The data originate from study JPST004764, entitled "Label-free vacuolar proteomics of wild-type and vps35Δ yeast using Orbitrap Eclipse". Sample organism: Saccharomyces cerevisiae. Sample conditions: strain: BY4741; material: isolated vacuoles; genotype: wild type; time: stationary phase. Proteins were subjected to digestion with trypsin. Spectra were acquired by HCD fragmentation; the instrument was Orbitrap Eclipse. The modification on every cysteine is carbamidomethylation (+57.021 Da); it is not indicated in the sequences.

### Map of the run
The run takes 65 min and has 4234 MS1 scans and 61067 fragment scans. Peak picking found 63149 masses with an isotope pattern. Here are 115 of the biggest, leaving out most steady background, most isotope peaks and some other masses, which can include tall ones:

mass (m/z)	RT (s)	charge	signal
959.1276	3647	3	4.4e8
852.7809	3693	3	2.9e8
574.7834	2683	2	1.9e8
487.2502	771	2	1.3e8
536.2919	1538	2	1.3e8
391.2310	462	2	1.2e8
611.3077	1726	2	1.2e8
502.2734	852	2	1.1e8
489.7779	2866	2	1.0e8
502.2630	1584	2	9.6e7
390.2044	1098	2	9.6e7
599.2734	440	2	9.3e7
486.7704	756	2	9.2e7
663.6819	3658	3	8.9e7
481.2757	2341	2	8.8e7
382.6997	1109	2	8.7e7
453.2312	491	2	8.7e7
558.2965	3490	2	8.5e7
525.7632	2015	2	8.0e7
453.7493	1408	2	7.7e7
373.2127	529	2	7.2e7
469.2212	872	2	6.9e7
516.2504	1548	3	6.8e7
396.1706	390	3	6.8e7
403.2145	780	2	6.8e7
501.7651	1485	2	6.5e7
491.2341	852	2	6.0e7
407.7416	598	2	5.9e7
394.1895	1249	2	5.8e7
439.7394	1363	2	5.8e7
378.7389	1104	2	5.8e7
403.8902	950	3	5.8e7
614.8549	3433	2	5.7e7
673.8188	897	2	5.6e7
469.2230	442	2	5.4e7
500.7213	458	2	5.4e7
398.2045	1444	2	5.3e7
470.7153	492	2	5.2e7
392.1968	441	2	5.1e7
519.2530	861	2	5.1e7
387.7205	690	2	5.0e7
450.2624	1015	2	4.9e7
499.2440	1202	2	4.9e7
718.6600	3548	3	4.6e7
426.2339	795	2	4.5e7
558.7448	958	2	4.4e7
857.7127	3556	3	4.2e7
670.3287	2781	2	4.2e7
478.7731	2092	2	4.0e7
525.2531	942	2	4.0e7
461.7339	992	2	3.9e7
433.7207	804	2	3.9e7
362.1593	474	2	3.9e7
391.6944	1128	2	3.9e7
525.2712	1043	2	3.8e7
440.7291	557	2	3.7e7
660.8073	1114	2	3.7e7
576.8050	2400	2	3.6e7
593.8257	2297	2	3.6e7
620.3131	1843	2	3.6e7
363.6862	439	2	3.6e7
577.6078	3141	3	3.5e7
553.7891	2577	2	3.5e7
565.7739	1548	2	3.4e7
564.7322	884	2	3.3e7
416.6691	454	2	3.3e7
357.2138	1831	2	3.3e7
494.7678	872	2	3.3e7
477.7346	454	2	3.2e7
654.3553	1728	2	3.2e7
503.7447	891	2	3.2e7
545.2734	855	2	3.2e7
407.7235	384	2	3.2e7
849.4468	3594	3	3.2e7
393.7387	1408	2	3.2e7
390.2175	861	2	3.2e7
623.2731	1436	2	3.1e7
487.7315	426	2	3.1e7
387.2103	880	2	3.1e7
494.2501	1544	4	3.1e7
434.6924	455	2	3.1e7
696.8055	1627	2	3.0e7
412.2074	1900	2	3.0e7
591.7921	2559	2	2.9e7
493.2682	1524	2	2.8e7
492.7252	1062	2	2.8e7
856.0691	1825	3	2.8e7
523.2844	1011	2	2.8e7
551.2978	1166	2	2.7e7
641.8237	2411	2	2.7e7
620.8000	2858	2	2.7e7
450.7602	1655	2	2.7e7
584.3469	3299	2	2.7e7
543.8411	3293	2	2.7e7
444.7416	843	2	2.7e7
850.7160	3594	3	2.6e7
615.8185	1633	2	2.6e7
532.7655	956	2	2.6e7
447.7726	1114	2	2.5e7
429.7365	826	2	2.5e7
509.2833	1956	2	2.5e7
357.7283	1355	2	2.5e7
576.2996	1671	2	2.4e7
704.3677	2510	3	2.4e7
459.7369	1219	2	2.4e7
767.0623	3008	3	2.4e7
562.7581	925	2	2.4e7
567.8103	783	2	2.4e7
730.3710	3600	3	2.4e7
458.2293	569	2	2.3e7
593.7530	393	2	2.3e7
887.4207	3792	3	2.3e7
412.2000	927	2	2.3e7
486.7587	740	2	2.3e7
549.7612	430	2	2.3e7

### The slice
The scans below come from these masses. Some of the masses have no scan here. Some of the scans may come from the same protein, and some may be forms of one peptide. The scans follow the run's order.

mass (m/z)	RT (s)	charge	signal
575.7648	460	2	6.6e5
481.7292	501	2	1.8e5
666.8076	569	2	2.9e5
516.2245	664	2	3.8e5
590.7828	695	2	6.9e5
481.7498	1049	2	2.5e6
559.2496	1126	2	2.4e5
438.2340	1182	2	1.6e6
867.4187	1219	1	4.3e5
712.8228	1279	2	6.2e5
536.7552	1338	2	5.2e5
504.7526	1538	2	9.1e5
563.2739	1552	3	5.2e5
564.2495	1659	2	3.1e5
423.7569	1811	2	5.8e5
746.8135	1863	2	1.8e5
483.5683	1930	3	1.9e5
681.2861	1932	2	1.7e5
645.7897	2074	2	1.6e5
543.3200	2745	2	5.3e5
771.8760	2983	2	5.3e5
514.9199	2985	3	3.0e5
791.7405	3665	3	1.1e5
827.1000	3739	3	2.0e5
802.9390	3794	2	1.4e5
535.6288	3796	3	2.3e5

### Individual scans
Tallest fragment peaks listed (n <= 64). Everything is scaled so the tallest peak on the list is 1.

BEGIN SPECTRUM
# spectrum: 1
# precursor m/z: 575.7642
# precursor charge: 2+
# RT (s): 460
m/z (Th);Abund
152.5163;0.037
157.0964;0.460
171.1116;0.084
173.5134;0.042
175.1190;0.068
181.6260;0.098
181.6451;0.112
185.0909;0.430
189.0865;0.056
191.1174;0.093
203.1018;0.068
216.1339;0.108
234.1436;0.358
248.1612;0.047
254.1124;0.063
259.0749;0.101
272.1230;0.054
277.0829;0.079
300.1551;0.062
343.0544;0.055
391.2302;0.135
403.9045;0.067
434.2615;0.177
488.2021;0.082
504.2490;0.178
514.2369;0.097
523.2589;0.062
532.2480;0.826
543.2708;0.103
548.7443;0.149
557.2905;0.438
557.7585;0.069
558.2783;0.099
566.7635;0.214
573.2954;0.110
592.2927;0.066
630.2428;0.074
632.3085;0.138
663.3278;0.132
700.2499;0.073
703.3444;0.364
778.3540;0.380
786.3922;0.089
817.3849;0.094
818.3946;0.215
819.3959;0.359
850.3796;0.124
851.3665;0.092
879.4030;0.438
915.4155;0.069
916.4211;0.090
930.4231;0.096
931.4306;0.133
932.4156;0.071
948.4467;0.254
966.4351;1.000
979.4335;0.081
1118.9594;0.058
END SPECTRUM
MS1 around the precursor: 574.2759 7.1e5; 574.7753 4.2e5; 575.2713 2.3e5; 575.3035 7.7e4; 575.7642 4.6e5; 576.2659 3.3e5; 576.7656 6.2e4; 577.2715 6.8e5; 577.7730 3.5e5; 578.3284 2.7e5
Candidates, best first:
1. SPSTDNDSISK [0.99]
Protein: Transposon Ty1-DR6 Gag polyprotein (TY1A-DR6, P0CX70) (or a close relative)
Ions assigned:
  234.1436 y2
  434.2615 y4
  663.3278 y6
  778.3540 y7
  879.4030 y8
  966.4351 y9
  532.2480 y10(2+)
  185.0909 b2
  272.1230 b3
  488.2021 b5
  216.1339 y2-H2O
  254.1124 b3-H2O
  157.0964 a2
  566.7635 p-H2O(2+)
  189.0865 int. ST

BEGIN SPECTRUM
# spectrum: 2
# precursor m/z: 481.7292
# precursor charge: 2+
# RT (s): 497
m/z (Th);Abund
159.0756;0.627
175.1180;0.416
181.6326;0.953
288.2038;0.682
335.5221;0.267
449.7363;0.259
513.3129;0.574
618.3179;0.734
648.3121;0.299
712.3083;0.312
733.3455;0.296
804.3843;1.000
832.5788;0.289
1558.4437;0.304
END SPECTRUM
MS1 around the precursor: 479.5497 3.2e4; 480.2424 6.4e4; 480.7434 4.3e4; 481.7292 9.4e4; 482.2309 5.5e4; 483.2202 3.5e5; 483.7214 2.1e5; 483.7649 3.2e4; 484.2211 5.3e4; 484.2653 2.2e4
Candidates, best first:
1. SAADNTDLR [0.99]
Protein: Probable 1,3-beta-glucanosyltransferase GAS3 (GAS3, Q03655)
Ions assigned:
  175.1180 y1
  288.2038 y2
  618.3179 y5
  733.3455 y6
  804.3843 y7
  159.0756 b2

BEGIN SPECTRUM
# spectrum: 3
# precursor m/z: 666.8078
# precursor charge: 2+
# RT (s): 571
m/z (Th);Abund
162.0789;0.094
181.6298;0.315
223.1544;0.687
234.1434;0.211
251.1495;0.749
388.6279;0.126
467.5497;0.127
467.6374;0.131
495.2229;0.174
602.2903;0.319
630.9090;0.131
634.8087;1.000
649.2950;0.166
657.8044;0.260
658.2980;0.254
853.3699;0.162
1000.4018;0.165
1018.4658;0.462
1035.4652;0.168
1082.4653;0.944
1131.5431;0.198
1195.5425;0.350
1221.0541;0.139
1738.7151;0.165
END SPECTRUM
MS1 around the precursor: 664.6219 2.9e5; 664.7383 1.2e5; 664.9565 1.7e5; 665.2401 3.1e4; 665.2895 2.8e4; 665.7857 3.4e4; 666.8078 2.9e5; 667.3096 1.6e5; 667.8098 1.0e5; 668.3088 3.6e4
Candidates, best first:
1. HLDEATGEM[+15.9949]VSK [0.99]
Protein: Lysine--tRNA ligase, cytoplasmic (KRS1, P15180)
Ions assigned:
  234.1434 y2
  1082.4653 y10
  1195.5425 y11
  251.1495 b2
  495.2229 b4
  853.3699 b8
  1000.4018 b9
  1018.4658 y10-CH4SO
  1131.5431 y11-CH4SO
  649.2950 b6-H2O
  1035.4652 b10-CH4SO
  223.1544 a2
  634.8087 p-CH4SO(2+)
  657.8044 p-H2O(2+)
  658.2980 p-NH3(2+)

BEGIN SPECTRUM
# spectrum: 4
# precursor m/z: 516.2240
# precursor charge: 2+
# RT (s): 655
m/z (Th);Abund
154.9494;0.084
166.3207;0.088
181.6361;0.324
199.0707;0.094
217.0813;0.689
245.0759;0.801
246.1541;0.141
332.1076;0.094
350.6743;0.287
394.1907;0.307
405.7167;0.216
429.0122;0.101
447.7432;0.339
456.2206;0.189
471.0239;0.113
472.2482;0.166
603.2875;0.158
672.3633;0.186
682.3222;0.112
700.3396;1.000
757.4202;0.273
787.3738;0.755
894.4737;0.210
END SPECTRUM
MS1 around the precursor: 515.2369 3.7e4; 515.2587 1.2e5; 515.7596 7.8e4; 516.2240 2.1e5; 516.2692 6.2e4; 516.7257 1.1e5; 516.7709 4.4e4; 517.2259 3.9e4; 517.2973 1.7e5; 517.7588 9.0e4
Candidates, best first:
1. DESPFGHDK [0.99]
Protein: Polyol phosphate phosphatase PYP1 (PYP1, P53981)
Ions assigned:
  456.2206 y4
  603.2875 y5
  700.3396 y6
  350.6743 y6(2+)
  787.3738 y7
  394.1907 y7(2+)
  245.0759 b2
  332.1076 b3
  682.3222 y6-H2O
  217.0813 a2

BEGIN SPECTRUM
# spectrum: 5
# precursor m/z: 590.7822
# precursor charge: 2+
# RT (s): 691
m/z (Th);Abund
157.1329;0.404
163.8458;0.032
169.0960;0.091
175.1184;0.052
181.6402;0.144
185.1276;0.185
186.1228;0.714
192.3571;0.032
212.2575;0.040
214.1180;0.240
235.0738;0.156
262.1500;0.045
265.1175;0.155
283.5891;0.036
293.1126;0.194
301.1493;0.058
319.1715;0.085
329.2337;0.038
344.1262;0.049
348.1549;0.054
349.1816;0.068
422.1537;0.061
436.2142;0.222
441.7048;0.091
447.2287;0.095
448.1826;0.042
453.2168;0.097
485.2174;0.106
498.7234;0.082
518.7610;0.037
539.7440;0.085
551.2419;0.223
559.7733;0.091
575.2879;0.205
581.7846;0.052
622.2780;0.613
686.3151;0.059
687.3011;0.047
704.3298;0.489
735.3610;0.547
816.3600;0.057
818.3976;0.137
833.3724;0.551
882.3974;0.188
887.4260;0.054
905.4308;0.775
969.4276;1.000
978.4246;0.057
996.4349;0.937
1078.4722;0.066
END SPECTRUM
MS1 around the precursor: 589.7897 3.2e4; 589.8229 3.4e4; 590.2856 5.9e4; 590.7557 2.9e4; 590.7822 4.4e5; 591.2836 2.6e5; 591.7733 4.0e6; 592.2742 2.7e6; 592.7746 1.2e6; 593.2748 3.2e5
Candidates, best first:
1. AIYEEQQGSR [0.99]
Protein: Transposon Ty1-DR6 Gag polyprotein (TY1A-DR6, P0CX70) (or a close relative)
Ions assigned:
  175.1184 y1
  262.1500 y2
  319.1715 y3
  447.2287 y4
  575.2879 y5
  704.3298 y6
  833.3724 y7
  996.4349 y8
  498.7234 y8(2+)
  185.1276 b2
  686.3151 y6-H2O
  687.3011 y6-NH3
  978.4246 y8-H2O
  157.1329 a2
  422.1537 int. YEE

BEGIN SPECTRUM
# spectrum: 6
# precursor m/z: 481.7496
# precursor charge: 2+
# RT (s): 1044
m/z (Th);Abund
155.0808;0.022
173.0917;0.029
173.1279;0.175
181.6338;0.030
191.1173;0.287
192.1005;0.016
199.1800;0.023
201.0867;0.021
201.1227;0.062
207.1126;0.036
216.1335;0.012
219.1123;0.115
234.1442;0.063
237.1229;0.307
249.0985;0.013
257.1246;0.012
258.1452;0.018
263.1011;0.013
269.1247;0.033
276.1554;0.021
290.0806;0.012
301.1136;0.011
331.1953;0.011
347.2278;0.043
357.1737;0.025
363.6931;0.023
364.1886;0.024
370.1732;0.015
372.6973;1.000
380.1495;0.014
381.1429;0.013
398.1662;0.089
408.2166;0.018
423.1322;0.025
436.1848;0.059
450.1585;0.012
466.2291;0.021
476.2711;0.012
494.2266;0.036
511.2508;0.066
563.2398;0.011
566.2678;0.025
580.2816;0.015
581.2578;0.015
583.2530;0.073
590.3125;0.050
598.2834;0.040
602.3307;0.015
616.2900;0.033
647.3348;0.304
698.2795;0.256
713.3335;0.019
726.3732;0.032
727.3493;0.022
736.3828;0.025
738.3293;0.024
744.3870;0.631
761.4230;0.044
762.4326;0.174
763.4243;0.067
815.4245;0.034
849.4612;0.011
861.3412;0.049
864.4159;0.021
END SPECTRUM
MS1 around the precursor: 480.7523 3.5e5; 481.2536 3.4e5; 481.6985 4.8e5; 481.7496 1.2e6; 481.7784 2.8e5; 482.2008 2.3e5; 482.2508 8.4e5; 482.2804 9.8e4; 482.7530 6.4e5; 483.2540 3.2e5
Candidates, best first:
1. FAPGNELSK [0.99]
Protein: Golgi to ER traffic protein 1 (GET1, P53192)
Ions assigned:
  234.1442 y2
  347.2278 y3
  476.2711 y4
  590.3125 y5
  647.3348 y6
  744.3870 y7
  372.6973 y7(2+)
  815.4245 y8
  408.2166 y8(2+)
  219.1123 b2
  216.1335 y2-H2O
  726.3732 y7-H2O
  363.6931 y7-H2O(2+)
  191.1173 a2
  155.0808 int. PG
  173.1279 int. LS-CO
  201.1227 int. LS
  269.1247 int. PGN
  301.1136 int. GNE
  357.1737 int. NEL
  398.1662 int. PGNE
  511.2508 int. PGNEL
  598.2834 int. PGNELS

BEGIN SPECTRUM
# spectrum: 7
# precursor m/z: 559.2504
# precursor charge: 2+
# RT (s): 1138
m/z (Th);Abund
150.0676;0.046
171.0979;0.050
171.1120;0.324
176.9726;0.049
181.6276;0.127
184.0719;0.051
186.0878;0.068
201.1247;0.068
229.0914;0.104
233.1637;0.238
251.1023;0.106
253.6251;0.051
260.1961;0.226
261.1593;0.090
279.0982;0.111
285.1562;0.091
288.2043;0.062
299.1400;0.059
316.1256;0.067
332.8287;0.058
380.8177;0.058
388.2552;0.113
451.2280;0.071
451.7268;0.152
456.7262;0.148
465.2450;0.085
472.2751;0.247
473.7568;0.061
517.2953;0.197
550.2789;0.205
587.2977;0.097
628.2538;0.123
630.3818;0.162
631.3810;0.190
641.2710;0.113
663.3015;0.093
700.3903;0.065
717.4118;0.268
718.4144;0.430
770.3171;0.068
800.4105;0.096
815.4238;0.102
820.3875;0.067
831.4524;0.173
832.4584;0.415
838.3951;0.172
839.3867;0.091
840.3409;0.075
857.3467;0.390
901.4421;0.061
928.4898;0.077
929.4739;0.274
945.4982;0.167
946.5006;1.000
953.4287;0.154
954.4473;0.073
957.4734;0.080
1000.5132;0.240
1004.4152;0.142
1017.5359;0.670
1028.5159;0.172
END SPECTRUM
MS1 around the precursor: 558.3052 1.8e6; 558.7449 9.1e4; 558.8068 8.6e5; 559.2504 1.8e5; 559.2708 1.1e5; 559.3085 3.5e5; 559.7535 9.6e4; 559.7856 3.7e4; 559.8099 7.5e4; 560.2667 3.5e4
Candidates, best first:
1. IFSEYGCNK [0.80]
Protein: Probable 1,3-beta-glucanosyltransferase GAS3 (GAS3, Q03655), if the peptide is right
Ions assigned:
  641.2710 y5
  770.3171 y6
  1004.4152 y8
  261.1593 b2
  857.3467 b7
  233.1637 a2

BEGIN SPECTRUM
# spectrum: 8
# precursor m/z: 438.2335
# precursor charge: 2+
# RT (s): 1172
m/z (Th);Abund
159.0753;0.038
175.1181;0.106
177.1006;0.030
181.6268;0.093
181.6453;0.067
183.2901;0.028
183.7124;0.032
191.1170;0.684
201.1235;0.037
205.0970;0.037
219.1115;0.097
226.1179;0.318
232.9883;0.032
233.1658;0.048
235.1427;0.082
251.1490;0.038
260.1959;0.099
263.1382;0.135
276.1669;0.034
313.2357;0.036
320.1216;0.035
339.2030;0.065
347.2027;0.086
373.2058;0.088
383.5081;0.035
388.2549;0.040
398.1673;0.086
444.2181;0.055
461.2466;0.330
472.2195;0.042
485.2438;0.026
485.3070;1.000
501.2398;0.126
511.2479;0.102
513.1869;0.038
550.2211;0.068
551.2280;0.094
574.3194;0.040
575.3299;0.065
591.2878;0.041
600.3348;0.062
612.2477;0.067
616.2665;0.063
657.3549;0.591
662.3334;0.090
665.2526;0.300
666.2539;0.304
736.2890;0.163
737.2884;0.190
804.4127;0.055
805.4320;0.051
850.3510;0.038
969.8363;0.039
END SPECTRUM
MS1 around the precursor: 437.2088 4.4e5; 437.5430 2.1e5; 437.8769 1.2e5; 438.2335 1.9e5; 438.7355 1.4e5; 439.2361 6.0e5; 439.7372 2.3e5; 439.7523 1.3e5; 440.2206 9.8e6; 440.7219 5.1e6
Candidates, best first:
1. AFGDPQIK [0.99]
Protein: Protein TED1 (TED1, P40533)
Ions assigned:
  260.1959 y2
  388.2549 y3
  485.3070 y4
  600.3348 y5
  657.3549 y6
  804.4127 y7
  219.1115 b2
  616.2665 b6
  191.1170 a2
  177.1006 int. FG-CO
  205.0970 int. FG
  226.1179 int. PQ
  320.1216 int. FGD
  339.2030 int. PQI
  398.1673 int. GDPQ

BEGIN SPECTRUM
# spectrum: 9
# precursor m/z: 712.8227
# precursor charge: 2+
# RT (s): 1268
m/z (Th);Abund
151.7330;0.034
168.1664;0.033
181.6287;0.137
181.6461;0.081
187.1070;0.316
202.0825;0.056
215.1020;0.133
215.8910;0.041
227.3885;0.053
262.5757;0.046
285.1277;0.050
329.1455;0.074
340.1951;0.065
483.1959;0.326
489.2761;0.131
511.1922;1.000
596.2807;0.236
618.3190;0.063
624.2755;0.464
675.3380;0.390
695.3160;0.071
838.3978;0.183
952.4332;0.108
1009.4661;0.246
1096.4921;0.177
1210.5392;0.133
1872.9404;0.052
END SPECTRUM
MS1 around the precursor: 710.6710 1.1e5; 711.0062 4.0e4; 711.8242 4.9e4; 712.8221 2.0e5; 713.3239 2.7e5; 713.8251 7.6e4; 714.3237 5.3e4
Candidates, best first:
1. DVNSGNYGESLNR [0.99]
Protein: Probable 1,3-beta-glucanosyltransferase GAS3 (GAS3, Q03655)
Ions assigned:
  489.2761 y4
  618.3190 y5
  675.3380 y6
  838.3978 y7
  952.4332 y8
  1009.4661 y9
  1096.4921 y10
  1210.5392 y11
  215.1020 b2
  329.1455 b3
  187.1070 a2
  202.0825 int. NS

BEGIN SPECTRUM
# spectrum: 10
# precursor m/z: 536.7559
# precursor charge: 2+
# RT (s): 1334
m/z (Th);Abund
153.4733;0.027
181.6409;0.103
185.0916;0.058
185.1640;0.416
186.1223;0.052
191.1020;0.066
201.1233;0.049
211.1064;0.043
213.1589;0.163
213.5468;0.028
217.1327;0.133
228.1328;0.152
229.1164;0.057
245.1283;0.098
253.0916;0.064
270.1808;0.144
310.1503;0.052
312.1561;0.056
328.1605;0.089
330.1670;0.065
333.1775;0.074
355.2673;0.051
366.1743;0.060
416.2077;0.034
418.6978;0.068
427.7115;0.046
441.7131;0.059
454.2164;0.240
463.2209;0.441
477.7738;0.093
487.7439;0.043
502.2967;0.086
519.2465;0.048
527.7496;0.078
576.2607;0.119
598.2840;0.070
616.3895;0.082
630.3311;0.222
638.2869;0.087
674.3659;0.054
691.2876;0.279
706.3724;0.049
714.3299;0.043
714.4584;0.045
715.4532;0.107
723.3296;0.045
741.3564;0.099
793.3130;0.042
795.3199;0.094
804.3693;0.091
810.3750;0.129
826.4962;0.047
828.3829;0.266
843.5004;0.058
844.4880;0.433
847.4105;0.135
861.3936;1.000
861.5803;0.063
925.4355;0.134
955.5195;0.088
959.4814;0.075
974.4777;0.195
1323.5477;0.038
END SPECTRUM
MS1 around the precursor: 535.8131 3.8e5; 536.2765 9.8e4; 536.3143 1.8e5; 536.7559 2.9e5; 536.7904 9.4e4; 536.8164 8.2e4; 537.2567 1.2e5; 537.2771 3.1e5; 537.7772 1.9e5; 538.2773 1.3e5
Candidates, best first:
1. FPSGDQLHTA [0.99]
Protein: Lysine--tRNA ligase, cytoplasmic (KRS1, P15180)
Ions assigned:
  191.1020 y2
  328.1605 y3
  741.3564 y7
  828.3829 y8
  925.4355 y9
  463.2209 y9(2+)
  245.1283 b2
  310.1503 y3-H2O
  810.3750 y8-H2O
  454.2164 y9-H2O(2+)
  217.1327 a2
  527.7496 p-H2O(2+)
  598.2840 int. PSGDQL

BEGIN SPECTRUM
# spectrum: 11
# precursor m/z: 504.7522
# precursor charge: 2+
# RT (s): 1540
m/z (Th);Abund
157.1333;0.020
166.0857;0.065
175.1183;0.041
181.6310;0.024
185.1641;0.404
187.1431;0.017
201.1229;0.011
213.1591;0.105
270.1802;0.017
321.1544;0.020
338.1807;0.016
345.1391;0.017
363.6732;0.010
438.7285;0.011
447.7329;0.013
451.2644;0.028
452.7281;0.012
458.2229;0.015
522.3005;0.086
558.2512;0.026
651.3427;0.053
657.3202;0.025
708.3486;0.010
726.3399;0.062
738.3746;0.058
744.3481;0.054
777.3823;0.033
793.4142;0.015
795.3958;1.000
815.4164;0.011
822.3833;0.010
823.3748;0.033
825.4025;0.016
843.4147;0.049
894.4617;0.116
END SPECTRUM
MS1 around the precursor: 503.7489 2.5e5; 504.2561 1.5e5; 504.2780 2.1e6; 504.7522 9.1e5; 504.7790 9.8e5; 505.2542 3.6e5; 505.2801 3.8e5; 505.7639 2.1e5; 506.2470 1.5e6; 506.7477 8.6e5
Candidates, best first:
1. KGGEGEVSVF [0.90]
Protein: Lysine--tRNA ligase, cytoplasmic (KRS1, P15180)
Ions assigned:
  166.0857 y1
  823.3748 y8
  558.2512 b6
  657.3202 b7
  744.3481 b8
  843.4147 b9
  726.3399 b8-H2O
  363.6732 b8-H2O(2+)
  825.4025 b9-H2O
  815.4164 a9

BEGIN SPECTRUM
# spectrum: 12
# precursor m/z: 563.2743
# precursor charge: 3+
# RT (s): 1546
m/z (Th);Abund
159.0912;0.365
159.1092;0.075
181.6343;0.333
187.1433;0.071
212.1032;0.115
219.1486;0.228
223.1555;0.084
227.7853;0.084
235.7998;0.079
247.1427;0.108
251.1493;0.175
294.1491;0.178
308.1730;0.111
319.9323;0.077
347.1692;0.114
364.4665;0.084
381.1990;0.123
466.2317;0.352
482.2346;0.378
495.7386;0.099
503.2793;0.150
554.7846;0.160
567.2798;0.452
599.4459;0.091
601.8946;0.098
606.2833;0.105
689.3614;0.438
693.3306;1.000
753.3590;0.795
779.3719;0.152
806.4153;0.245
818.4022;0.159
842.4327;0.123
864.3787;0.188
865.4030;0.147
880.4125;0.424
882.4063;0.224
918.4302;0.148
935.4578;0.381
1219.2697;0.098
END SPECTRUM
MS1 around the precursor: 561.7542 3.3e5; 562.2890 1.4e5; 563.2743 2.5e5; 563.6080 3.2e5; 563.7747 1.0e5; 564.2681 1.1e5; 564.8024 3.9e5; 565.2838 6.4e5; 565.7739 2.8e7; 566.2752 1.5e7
Candidates, best first:
1. LHGSSPNLEWTTAM[+15.9949]K [0.99]
Protein: Vacuolar protein sorting-associated protein 30 (VPS30, Q02948)
Ions assigned:
  294.1491 y2
  466.2317 y4
  567.2798 y5
  753.3590 y6
  882.4063 y7
  251.1493 b2
  308.1730 b3
  482.2346 b5
  693.3306 b7
  347.1692 b7(2+)
  806.4153 b8
  935.4578 b9
  503.2793 y5-CH4SO
  689.3614 y6-CH4SO
  818.4022 y7-CH4SO
  918.4302 b9-NH3
  223.1555 a2
  212.1032 int. PN
  159.0912 immonium W

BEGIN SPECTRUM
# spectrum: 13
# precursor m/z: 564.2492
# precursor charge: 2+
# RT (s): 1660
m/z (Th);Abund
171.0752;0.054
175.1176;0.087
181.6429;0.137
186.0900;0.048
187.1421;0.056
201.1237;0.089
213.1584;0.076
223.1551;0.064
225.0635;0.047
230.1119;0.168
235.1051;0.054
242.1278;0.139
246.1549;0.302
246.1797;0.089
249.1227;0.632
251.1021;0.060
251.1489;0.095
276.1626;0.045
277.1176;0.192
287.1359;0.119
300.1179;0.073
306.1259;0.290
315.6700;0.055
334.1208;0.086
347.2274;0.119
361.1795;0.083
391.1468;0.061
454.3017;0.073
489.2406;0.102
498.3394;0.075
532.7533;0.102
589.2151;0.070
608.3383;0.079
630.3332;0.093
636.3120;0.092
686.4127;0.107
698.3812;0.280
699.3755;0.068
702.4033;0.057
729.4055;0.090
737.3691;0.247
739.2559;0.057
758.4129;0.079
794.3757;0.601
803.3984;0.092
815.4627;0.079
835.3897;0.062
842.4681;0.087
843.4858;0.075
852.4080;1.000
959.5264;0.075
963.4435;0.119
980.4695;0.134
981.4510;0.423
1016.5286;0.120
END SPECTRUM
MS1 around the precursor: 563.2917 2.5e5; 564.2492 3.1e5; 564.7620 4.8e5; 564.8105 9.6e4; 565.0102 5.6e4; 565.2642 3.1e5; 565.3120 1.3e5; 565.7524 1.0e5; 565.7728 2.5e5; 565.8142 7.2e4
Candidates, best first:
1. M[+15.9949]WGTFQDAR [0.99]
Protein: cAMP-dependent protein kinase type 2 (TPK2, P06245)
Ions assigned:
  175.1176 y1
  246.1549 y2
  361.1795 y3
  489.2406 y4
  636.3120 y5
  737.3691 y6
  794.3757 y7
  980.4695 y8
  334.1208 b2
  391.1468 b3
  963.4435 y8-NH3
  306.1259 a2

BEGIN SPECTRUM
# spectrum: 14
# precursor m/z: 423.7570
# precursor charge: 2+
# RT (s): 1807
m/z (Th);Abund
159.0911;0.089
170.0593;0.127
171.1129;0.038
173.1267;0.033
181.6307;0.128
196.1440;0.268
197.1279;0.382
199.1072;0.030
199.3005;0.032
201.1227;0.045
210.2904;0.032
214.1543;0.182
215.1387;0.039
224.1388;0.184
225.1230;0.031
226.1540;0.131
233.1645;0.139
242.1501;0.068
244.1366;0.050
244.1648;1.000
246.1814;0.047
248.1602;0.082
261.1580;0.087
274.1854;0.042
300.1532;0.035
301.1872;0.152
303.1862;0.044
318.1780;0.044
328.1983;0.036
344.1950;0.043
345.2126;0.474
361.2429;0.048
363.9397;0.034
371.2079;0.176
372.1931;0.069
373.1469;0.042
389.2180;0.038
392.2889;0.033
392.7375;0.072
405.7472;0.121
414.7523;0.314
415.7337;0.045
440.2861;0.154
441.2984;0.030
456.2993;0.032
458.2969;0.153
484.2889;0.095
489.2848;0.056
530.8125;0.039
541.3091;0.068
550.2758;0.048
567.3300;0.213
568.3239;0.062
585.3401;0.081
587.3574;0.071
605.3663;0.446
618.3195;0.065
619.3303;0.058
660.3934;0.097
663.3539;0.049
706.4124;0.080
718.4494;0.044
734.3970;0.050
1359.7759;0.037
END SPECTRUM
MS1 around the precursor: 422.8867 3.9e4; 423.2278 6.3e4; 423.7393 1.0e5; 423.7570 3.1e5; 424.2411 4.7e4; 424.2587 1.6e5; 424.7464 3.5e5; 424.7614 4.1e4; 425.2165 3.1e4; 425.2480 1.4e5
Candidates, best first:
1. QLFLTPK [0.99]
Protein: Golgi to ER traffic protein 1 (GET1, P53192)
Ions assigned:
  244.1648 y2
  345.2126 y3
  458.2969 y4
  605.3663 y5
  303.1862 y5(2+)
  718.4494 y6
  242.1501 b2
  389.2180 b3
  226.1540 y2-H2O
  440.2861 y4-H2O
  587.3574 y5-H2O
  224.1388 b2-H2O
  225.1230 b2-NH3
  371.2079 b3-H2O
  372.1931 b3-NH3
  484.2889 b4-H2O
  585.3401 b5-H2O
  214.1543 a2
  414.7523 p-H2O(2+)
  171.1129 int. TP-CO
  197.1279 int. LT-H2O
  199.1072 int. TP
  215.1387 int. LT
  233.1645 int. LF-CO
  261.1580 int. LF

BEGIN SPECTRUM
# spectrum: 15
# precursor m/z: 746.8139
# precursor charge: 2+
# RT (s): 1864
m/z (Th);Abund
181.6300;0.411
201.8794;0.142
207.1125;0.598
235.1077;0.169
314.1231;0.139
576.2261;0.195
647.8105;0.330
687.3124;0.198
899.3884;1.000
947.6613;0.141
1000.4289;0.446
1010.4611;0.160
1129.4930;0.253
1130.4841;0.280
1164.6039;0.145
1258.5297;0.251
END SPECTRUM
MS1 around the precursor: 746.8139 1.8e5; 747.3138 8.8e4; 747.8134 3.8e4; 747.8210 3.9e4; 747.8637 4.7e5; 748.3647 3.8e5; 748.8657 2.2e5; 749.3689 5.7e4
Candidates, best first:
1. SFEETPDYEGYR [0.90]
Protein: Casein kinase I homolog 2 (YCK2, P23292)
Ions assigned:
  687.3124 y5
  899.3884 y7
  1000.4289 y8
  1129.4930 y9
  1258.5297 y10
  235.1077 b2
  576.2261 b5-H2O
  207.1125 a2

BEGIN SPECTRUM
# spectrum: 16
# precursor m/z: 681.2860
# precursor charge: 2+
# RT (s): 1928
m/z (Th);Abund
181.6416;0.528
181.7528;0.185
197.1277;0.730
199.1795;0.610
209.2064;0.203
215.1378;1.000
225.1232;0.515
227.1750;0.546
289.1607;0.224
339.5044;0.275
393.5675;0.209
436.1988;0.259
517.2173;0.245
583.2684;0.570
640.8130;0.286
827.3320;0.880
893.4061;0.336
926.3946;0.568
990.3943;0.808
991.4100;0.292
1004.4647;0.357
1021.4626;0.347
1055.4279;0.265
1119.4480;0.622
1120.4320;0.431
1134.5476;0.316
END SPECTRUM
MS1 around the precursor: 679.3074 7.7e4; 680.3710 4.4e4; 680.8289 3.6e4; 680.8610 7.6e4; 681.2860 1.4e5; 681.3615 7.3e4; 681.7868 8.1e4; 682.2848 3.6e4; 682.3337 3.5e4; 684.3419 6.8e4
Candidates, best first:
1. ELEYDEFM[+15.9949]NR [0.99]
Protein: Uncharacterized transporter YDR338C (YDR338C, Q05497)
Ions assigned:
  289.1607 y2
  436.1988 y3
  583.2684 y4
  827.3320 y6
  990.3943 y7
  1119.4480 y8
  926.3946 b7
  225.1232 b2-H2O
  215.1378 a2

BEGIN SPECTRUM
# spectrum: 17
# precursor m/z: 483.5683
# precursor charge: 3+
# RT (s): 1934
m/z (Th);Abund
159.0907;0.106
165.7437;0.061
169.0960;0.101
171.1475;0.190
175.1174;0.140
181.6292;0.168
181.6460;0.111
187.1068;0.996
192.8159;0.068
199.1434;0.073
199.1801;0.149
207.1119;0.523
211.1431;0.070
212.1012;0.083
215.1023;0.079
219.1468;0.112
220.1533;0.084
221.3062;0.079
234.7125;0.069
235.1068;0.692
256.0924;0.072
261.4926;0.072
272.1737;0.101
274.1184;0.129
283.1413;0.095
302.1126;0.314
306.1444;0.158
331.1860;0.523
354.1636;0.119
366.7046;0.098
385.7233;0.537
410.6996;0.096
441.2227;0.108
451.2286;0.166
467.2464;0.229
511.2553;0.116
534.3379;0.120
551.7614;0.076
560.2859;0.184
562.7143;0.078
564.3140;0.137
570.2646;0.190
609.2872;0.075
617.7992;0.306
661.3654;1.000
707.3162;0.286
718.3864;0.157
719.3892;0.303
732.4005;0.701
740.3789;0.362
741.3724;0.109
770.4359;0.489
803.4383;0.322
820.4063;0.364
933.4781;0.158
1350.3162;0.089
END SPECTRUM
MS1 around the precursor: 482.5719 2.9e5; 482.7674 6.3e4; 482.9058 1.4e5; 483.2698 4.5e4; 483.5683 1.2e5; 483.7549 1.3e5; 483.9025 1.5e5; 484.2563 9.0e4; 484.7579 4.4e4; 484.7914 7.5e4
Candidates, best first:
1. DVDWILHEHER [0.99]
Protein: Uncharacterized transporter YDR338C (YDR338C, Q05497)
Ions assigned:
  175.1174 y1
  441.2227 y3
  570.2646 y4
  707.3162 y5
  354.1636 y5(2+)
  820.4063 y6
  410.6996 y6(2+)
  933.4781 y7
  467.2464 y7(2+)
  560.2859 y8(2+)
  617.7992 y9(2+)
  215.1023 b2
  609.2872 y9-NH3(2+)
  187.1068 a2
  159.0907 immonium W

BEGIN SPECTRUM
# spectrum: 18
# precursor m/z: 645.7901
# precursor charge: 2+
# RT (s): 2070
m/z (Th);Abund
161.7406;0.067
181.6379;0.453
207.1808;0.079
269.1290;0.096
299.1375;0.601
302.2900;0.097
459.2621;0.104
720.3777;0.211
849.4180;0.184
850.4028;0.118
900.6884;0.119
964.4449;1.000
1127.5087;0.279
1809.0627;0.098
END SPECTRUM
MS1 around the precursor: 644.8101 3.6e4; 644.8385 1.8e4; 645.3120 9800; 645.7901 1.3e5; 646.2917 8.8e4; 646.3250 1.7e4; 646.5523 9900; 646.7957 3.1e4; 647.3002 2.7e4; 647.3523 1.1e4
Candidates, best first:
1. YYDENFNLGR [0.99]
Protein: Vacuolar protein sorting-associated protein 30 (VPS30, Q02948)
Ions assigned:
  459.2621 y4
  720.3777 y6
  849.4180 y7
  964.4449 y8
  1127.5087 y9
  299.1375 a2

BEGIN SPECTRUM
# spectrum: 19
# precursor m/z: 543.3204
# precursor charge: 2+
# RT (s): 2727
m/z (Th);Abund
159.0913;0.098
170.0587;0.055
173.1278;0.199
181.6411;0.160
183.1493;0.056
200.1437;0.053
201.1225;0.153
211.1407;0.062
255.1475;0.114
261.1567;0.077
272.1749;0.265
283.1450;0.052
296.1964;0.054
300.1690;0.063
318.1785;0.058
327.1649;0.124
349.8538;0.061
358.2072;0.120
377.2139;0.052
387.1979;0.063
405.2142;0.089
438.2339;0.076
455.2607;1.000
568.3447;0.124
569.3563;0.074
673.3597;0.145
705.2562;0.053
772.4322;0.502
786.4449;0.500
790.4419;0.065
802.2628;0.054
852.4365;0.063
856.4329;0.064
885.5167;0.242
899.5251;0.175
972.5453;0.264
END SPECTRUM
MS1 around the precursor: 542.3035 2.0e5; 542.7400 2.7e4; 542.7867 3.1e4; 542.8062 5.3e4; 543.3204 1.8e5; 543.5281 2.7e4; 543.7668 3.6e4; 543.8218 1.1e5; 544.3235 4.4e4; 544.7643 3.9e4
Candidates, best first:
1. ISLGFLPPNK [0.99]
Protein: Uncharacterized transporter YDR338C (YDR338C, Q05497)
Ions assigned:
  261.1567 y2
  358.2072 y3
  455.2607 y4
  568.3447 y5
  772.4322 y7
  885.5167 y8
  972.5453 y9
  201.1225 b2
  438.2339 y4-NH3
  296.1964 b3-H2O
  173.1278 a2
  318.1785 int. LGF
  405.2142 int. SLGF

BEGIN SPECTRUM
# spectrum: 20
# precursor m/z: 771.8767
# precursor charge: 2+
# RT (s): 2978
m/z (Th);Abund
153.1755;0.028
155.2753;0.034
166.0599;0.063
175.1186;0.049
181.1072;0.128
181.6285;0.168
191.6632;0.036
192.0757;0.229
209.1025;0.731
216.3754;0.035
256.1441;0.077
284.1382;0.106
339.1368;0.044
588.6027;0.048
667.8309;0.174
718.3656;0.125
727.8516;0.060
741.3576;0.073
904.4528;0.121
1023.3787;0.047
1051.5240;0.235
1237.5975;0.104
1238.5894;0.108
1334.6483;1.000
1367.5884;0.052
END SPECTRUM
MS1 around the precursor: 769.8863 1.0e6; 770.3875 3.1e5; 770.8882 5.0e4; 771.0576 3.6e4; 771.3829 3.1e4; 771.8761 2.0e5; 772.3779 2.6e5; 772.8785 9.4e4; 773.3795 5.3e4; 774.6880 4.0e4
Candidates, best first:
1. AHPWFSEVVWER [0.90]
Protein: cAMP-dependent protein kinase type 2 (TPK2, P06245)
Ions assigned:
  175.1186 y1
  904.4528 y7
  1051.5240 y8
  1237.5975 y9
  1334.6483 y10
  667.8309 y10(2+)
  209.1025 b2
  727.8516 y11-NH3(2+)
  181.1072 a2
  256.1441 int. PW-CO
  284.1382 int. PW

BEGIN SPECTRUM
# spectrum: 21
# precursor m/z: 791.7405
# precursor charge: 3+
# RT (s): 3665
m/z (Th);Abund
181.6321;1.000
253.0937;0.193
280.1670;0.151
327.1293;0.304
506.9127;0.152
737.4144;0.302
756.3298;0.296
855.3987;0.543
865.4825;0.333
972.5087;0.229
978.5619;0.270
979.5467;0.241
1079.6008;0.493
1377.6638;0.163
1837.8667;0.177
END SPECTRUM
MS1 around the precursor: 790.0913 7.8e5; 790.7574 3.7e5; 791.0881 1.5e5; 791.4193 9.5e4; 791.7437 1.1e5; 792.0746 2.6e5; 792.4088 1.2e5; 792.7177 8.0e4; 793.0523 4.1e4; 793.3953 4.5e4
Candidates, best first:
1. DHFQLDVPDNLTLQGYLLGSK [0.90]
Protein: Transcriptional regulatory protein SAP30 (SAP30, P38429)
Ions assigned:
  737.4144 y7
  865.4825 y8
  978.5619 y9
  1079.6008 y10
  253.0937 b2
  756.3298 b6
  855.3987 b7
  1377.6638 b12-H2O
  327.1293 int. PDN

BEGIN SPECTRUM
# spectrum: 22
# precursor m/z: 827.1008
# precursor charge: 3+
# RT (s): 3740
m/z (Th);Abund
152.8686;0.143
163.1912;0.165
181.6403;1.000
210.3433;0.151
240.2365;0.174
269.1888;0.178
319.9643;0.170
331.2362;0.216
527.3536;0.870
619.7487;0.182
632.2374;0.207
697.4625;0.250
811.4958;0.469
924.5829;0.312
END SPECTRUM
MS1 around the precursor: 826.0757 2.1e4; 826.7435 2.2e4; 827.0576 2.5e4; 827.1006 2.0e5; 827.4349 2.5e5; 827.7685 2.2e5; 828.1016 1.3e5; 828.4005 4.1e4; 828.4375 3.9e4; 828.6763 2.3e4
Candidates, best first:
1. IGEGSFGVLFEGTNM[+15.9949]INGLPVAIK [0.60]
Protein: Casein kinase I homolog 2 (YCK2, P23292), if the peptide is right
Ions assigned:
  331.2362 y3
  527.3536 y5
  697.4625 y7
  811.4958 y8
  924.5829 y9

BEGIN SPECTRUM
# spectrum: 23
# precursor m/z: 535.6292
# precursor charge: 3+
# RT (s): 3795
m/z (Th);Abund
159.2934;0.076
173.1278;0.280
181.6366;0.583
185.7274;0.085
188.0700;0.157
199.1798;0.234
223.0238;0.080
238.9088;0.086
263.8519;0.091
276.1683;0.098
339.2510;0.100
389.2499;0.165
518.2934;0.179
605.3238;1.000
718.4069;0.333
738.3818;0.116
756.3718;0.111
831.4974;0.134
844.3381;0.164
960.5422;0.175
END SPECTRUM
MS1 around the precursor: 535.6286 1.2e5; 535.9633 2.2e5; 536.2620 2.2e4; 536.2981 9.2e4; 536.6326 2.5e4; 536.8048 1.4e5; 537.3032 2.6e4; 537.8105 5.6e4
Candidates, best first:
1. SLETTLEIISEITR [0.99]
Protein: Vacuolar protein sorting-associated protein 30 (VPS30, Q02948)
Ions assigned:
  276.1683 y2
  389.2499 y3
  518.2934 y4
  605.3238 y5
  718.4069 y6
  831.4974 y7
  960.5422 y8
  756.3718 b7-H2O
  173.1278 a2

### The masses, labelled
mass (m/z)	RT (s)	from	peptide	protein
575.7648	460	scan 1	SPSTDNDSISK	TY1A-DR6 (or a close relative)
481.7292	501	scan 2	SAADNTDLR	GAS3
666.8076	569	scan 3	HLDEATGEM[+15.9949]VSK	KRS1
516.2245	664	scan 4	DESPFGHDK	PYP1
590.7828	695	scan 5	AIYEEQQGSR	TY1A-DR6 (or a close relative)
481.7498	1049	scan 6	FAPGNELSK	GET1
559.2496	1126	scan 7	IFSEYGCNK (uncertain)	GAS3, if the peptide is right
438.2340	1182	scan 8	AFGDPQIK	TED1
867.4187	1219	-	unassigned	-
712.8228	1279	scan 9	DVNSGNYGESLNR	GAS3
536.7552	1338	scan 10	FPSGDQLHTA	KRS1
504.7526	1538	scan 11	KGGEGEVSVF	KRS1
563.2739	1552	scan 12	LHGSSPNLEWTTAM[+15.9949]K	VPS30
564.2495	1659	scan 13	M[+15.9949]WGTFQDAR	TPK2
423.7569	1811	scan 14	QLFLTPK	GET1
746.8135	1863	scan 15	SFEETPDYEGYR	YCK2
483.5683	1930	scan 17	DVDWILHEHER	YDR338C
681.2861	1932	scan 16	ELEYDEFM[+15.9949]NR	YDR338C
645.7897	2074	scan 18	YYDENFNLGR	VPS30
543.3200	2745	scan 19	ISLGFLPPNK	YDR338C
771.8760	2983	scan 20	AHPWFSEVVWER	TPK2
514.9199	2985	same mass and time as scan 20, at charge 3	AHPWFSEVVWER	TPK2
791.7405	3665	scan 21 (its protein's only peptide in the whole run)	DHFQLDVPDNLTLQGYLLGSK	SAP30 (rests on one peptide)
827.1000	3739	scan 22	IGEGSFGVLFEGTNM[+15.9949]INGLPVAIK (uncertain)	YCK2, if the peptide is right
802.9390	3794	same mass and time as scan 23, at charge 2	SLETTLEIISEITR	VPS30
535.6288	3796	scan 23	SLETTLEIISEITR	VPS30

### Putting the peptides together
- Scans 1 and 5: 2 peptides of Transposon Ty1-DR6 Gag polyprotein (TY1A-DR6, P0CX70). These scans cover residues 345-354 and 409-419 of its 440 residues. Each could also come from a close relative.
- Scans 2 and 9: 2 peptides of Probable 1,3-beta-glucanosyltransferase GAS3 (GAS3, Q03655). These scans cover residues 121-133 and 209-217 of its 524 residues. Scan 7 may belong here too.
- Scans 3, 10 and 11: 3 peptides of Lysine--tRNA ligase, cytoplasmic (KRS1, P15180). These scans cover residues 18-29, 193-202 and 412-421 of its 591 residues.
- Scans 6 and 14: 2 peptides of Golgi to ER traffic protein 1 (GET1, P53192). These scans cover residues 32-40 and 204-210 of its 235 residues.
- Scans 12, 18 and 23: 3 peptides of Vacuolar protein sorting-associated protein 30 (VPS30, Q02948). These scans cover residues 419-428, 439-452 and 506-520 of its 557 residues.
- Scans 13 and 20: 2 peptides of cAMP-dependent protein kinase type 2 (TPK2, P06245). These scans cover residues 133-141 and 320-331 of its 380 residues.
- Scans 16, 17 and 19: 3 peptides of Uncharacterized transporter YDR338C (YDR338C, Q05497). These scans cover residues 30-39, 116-126 and 155-164 of its 695 residues.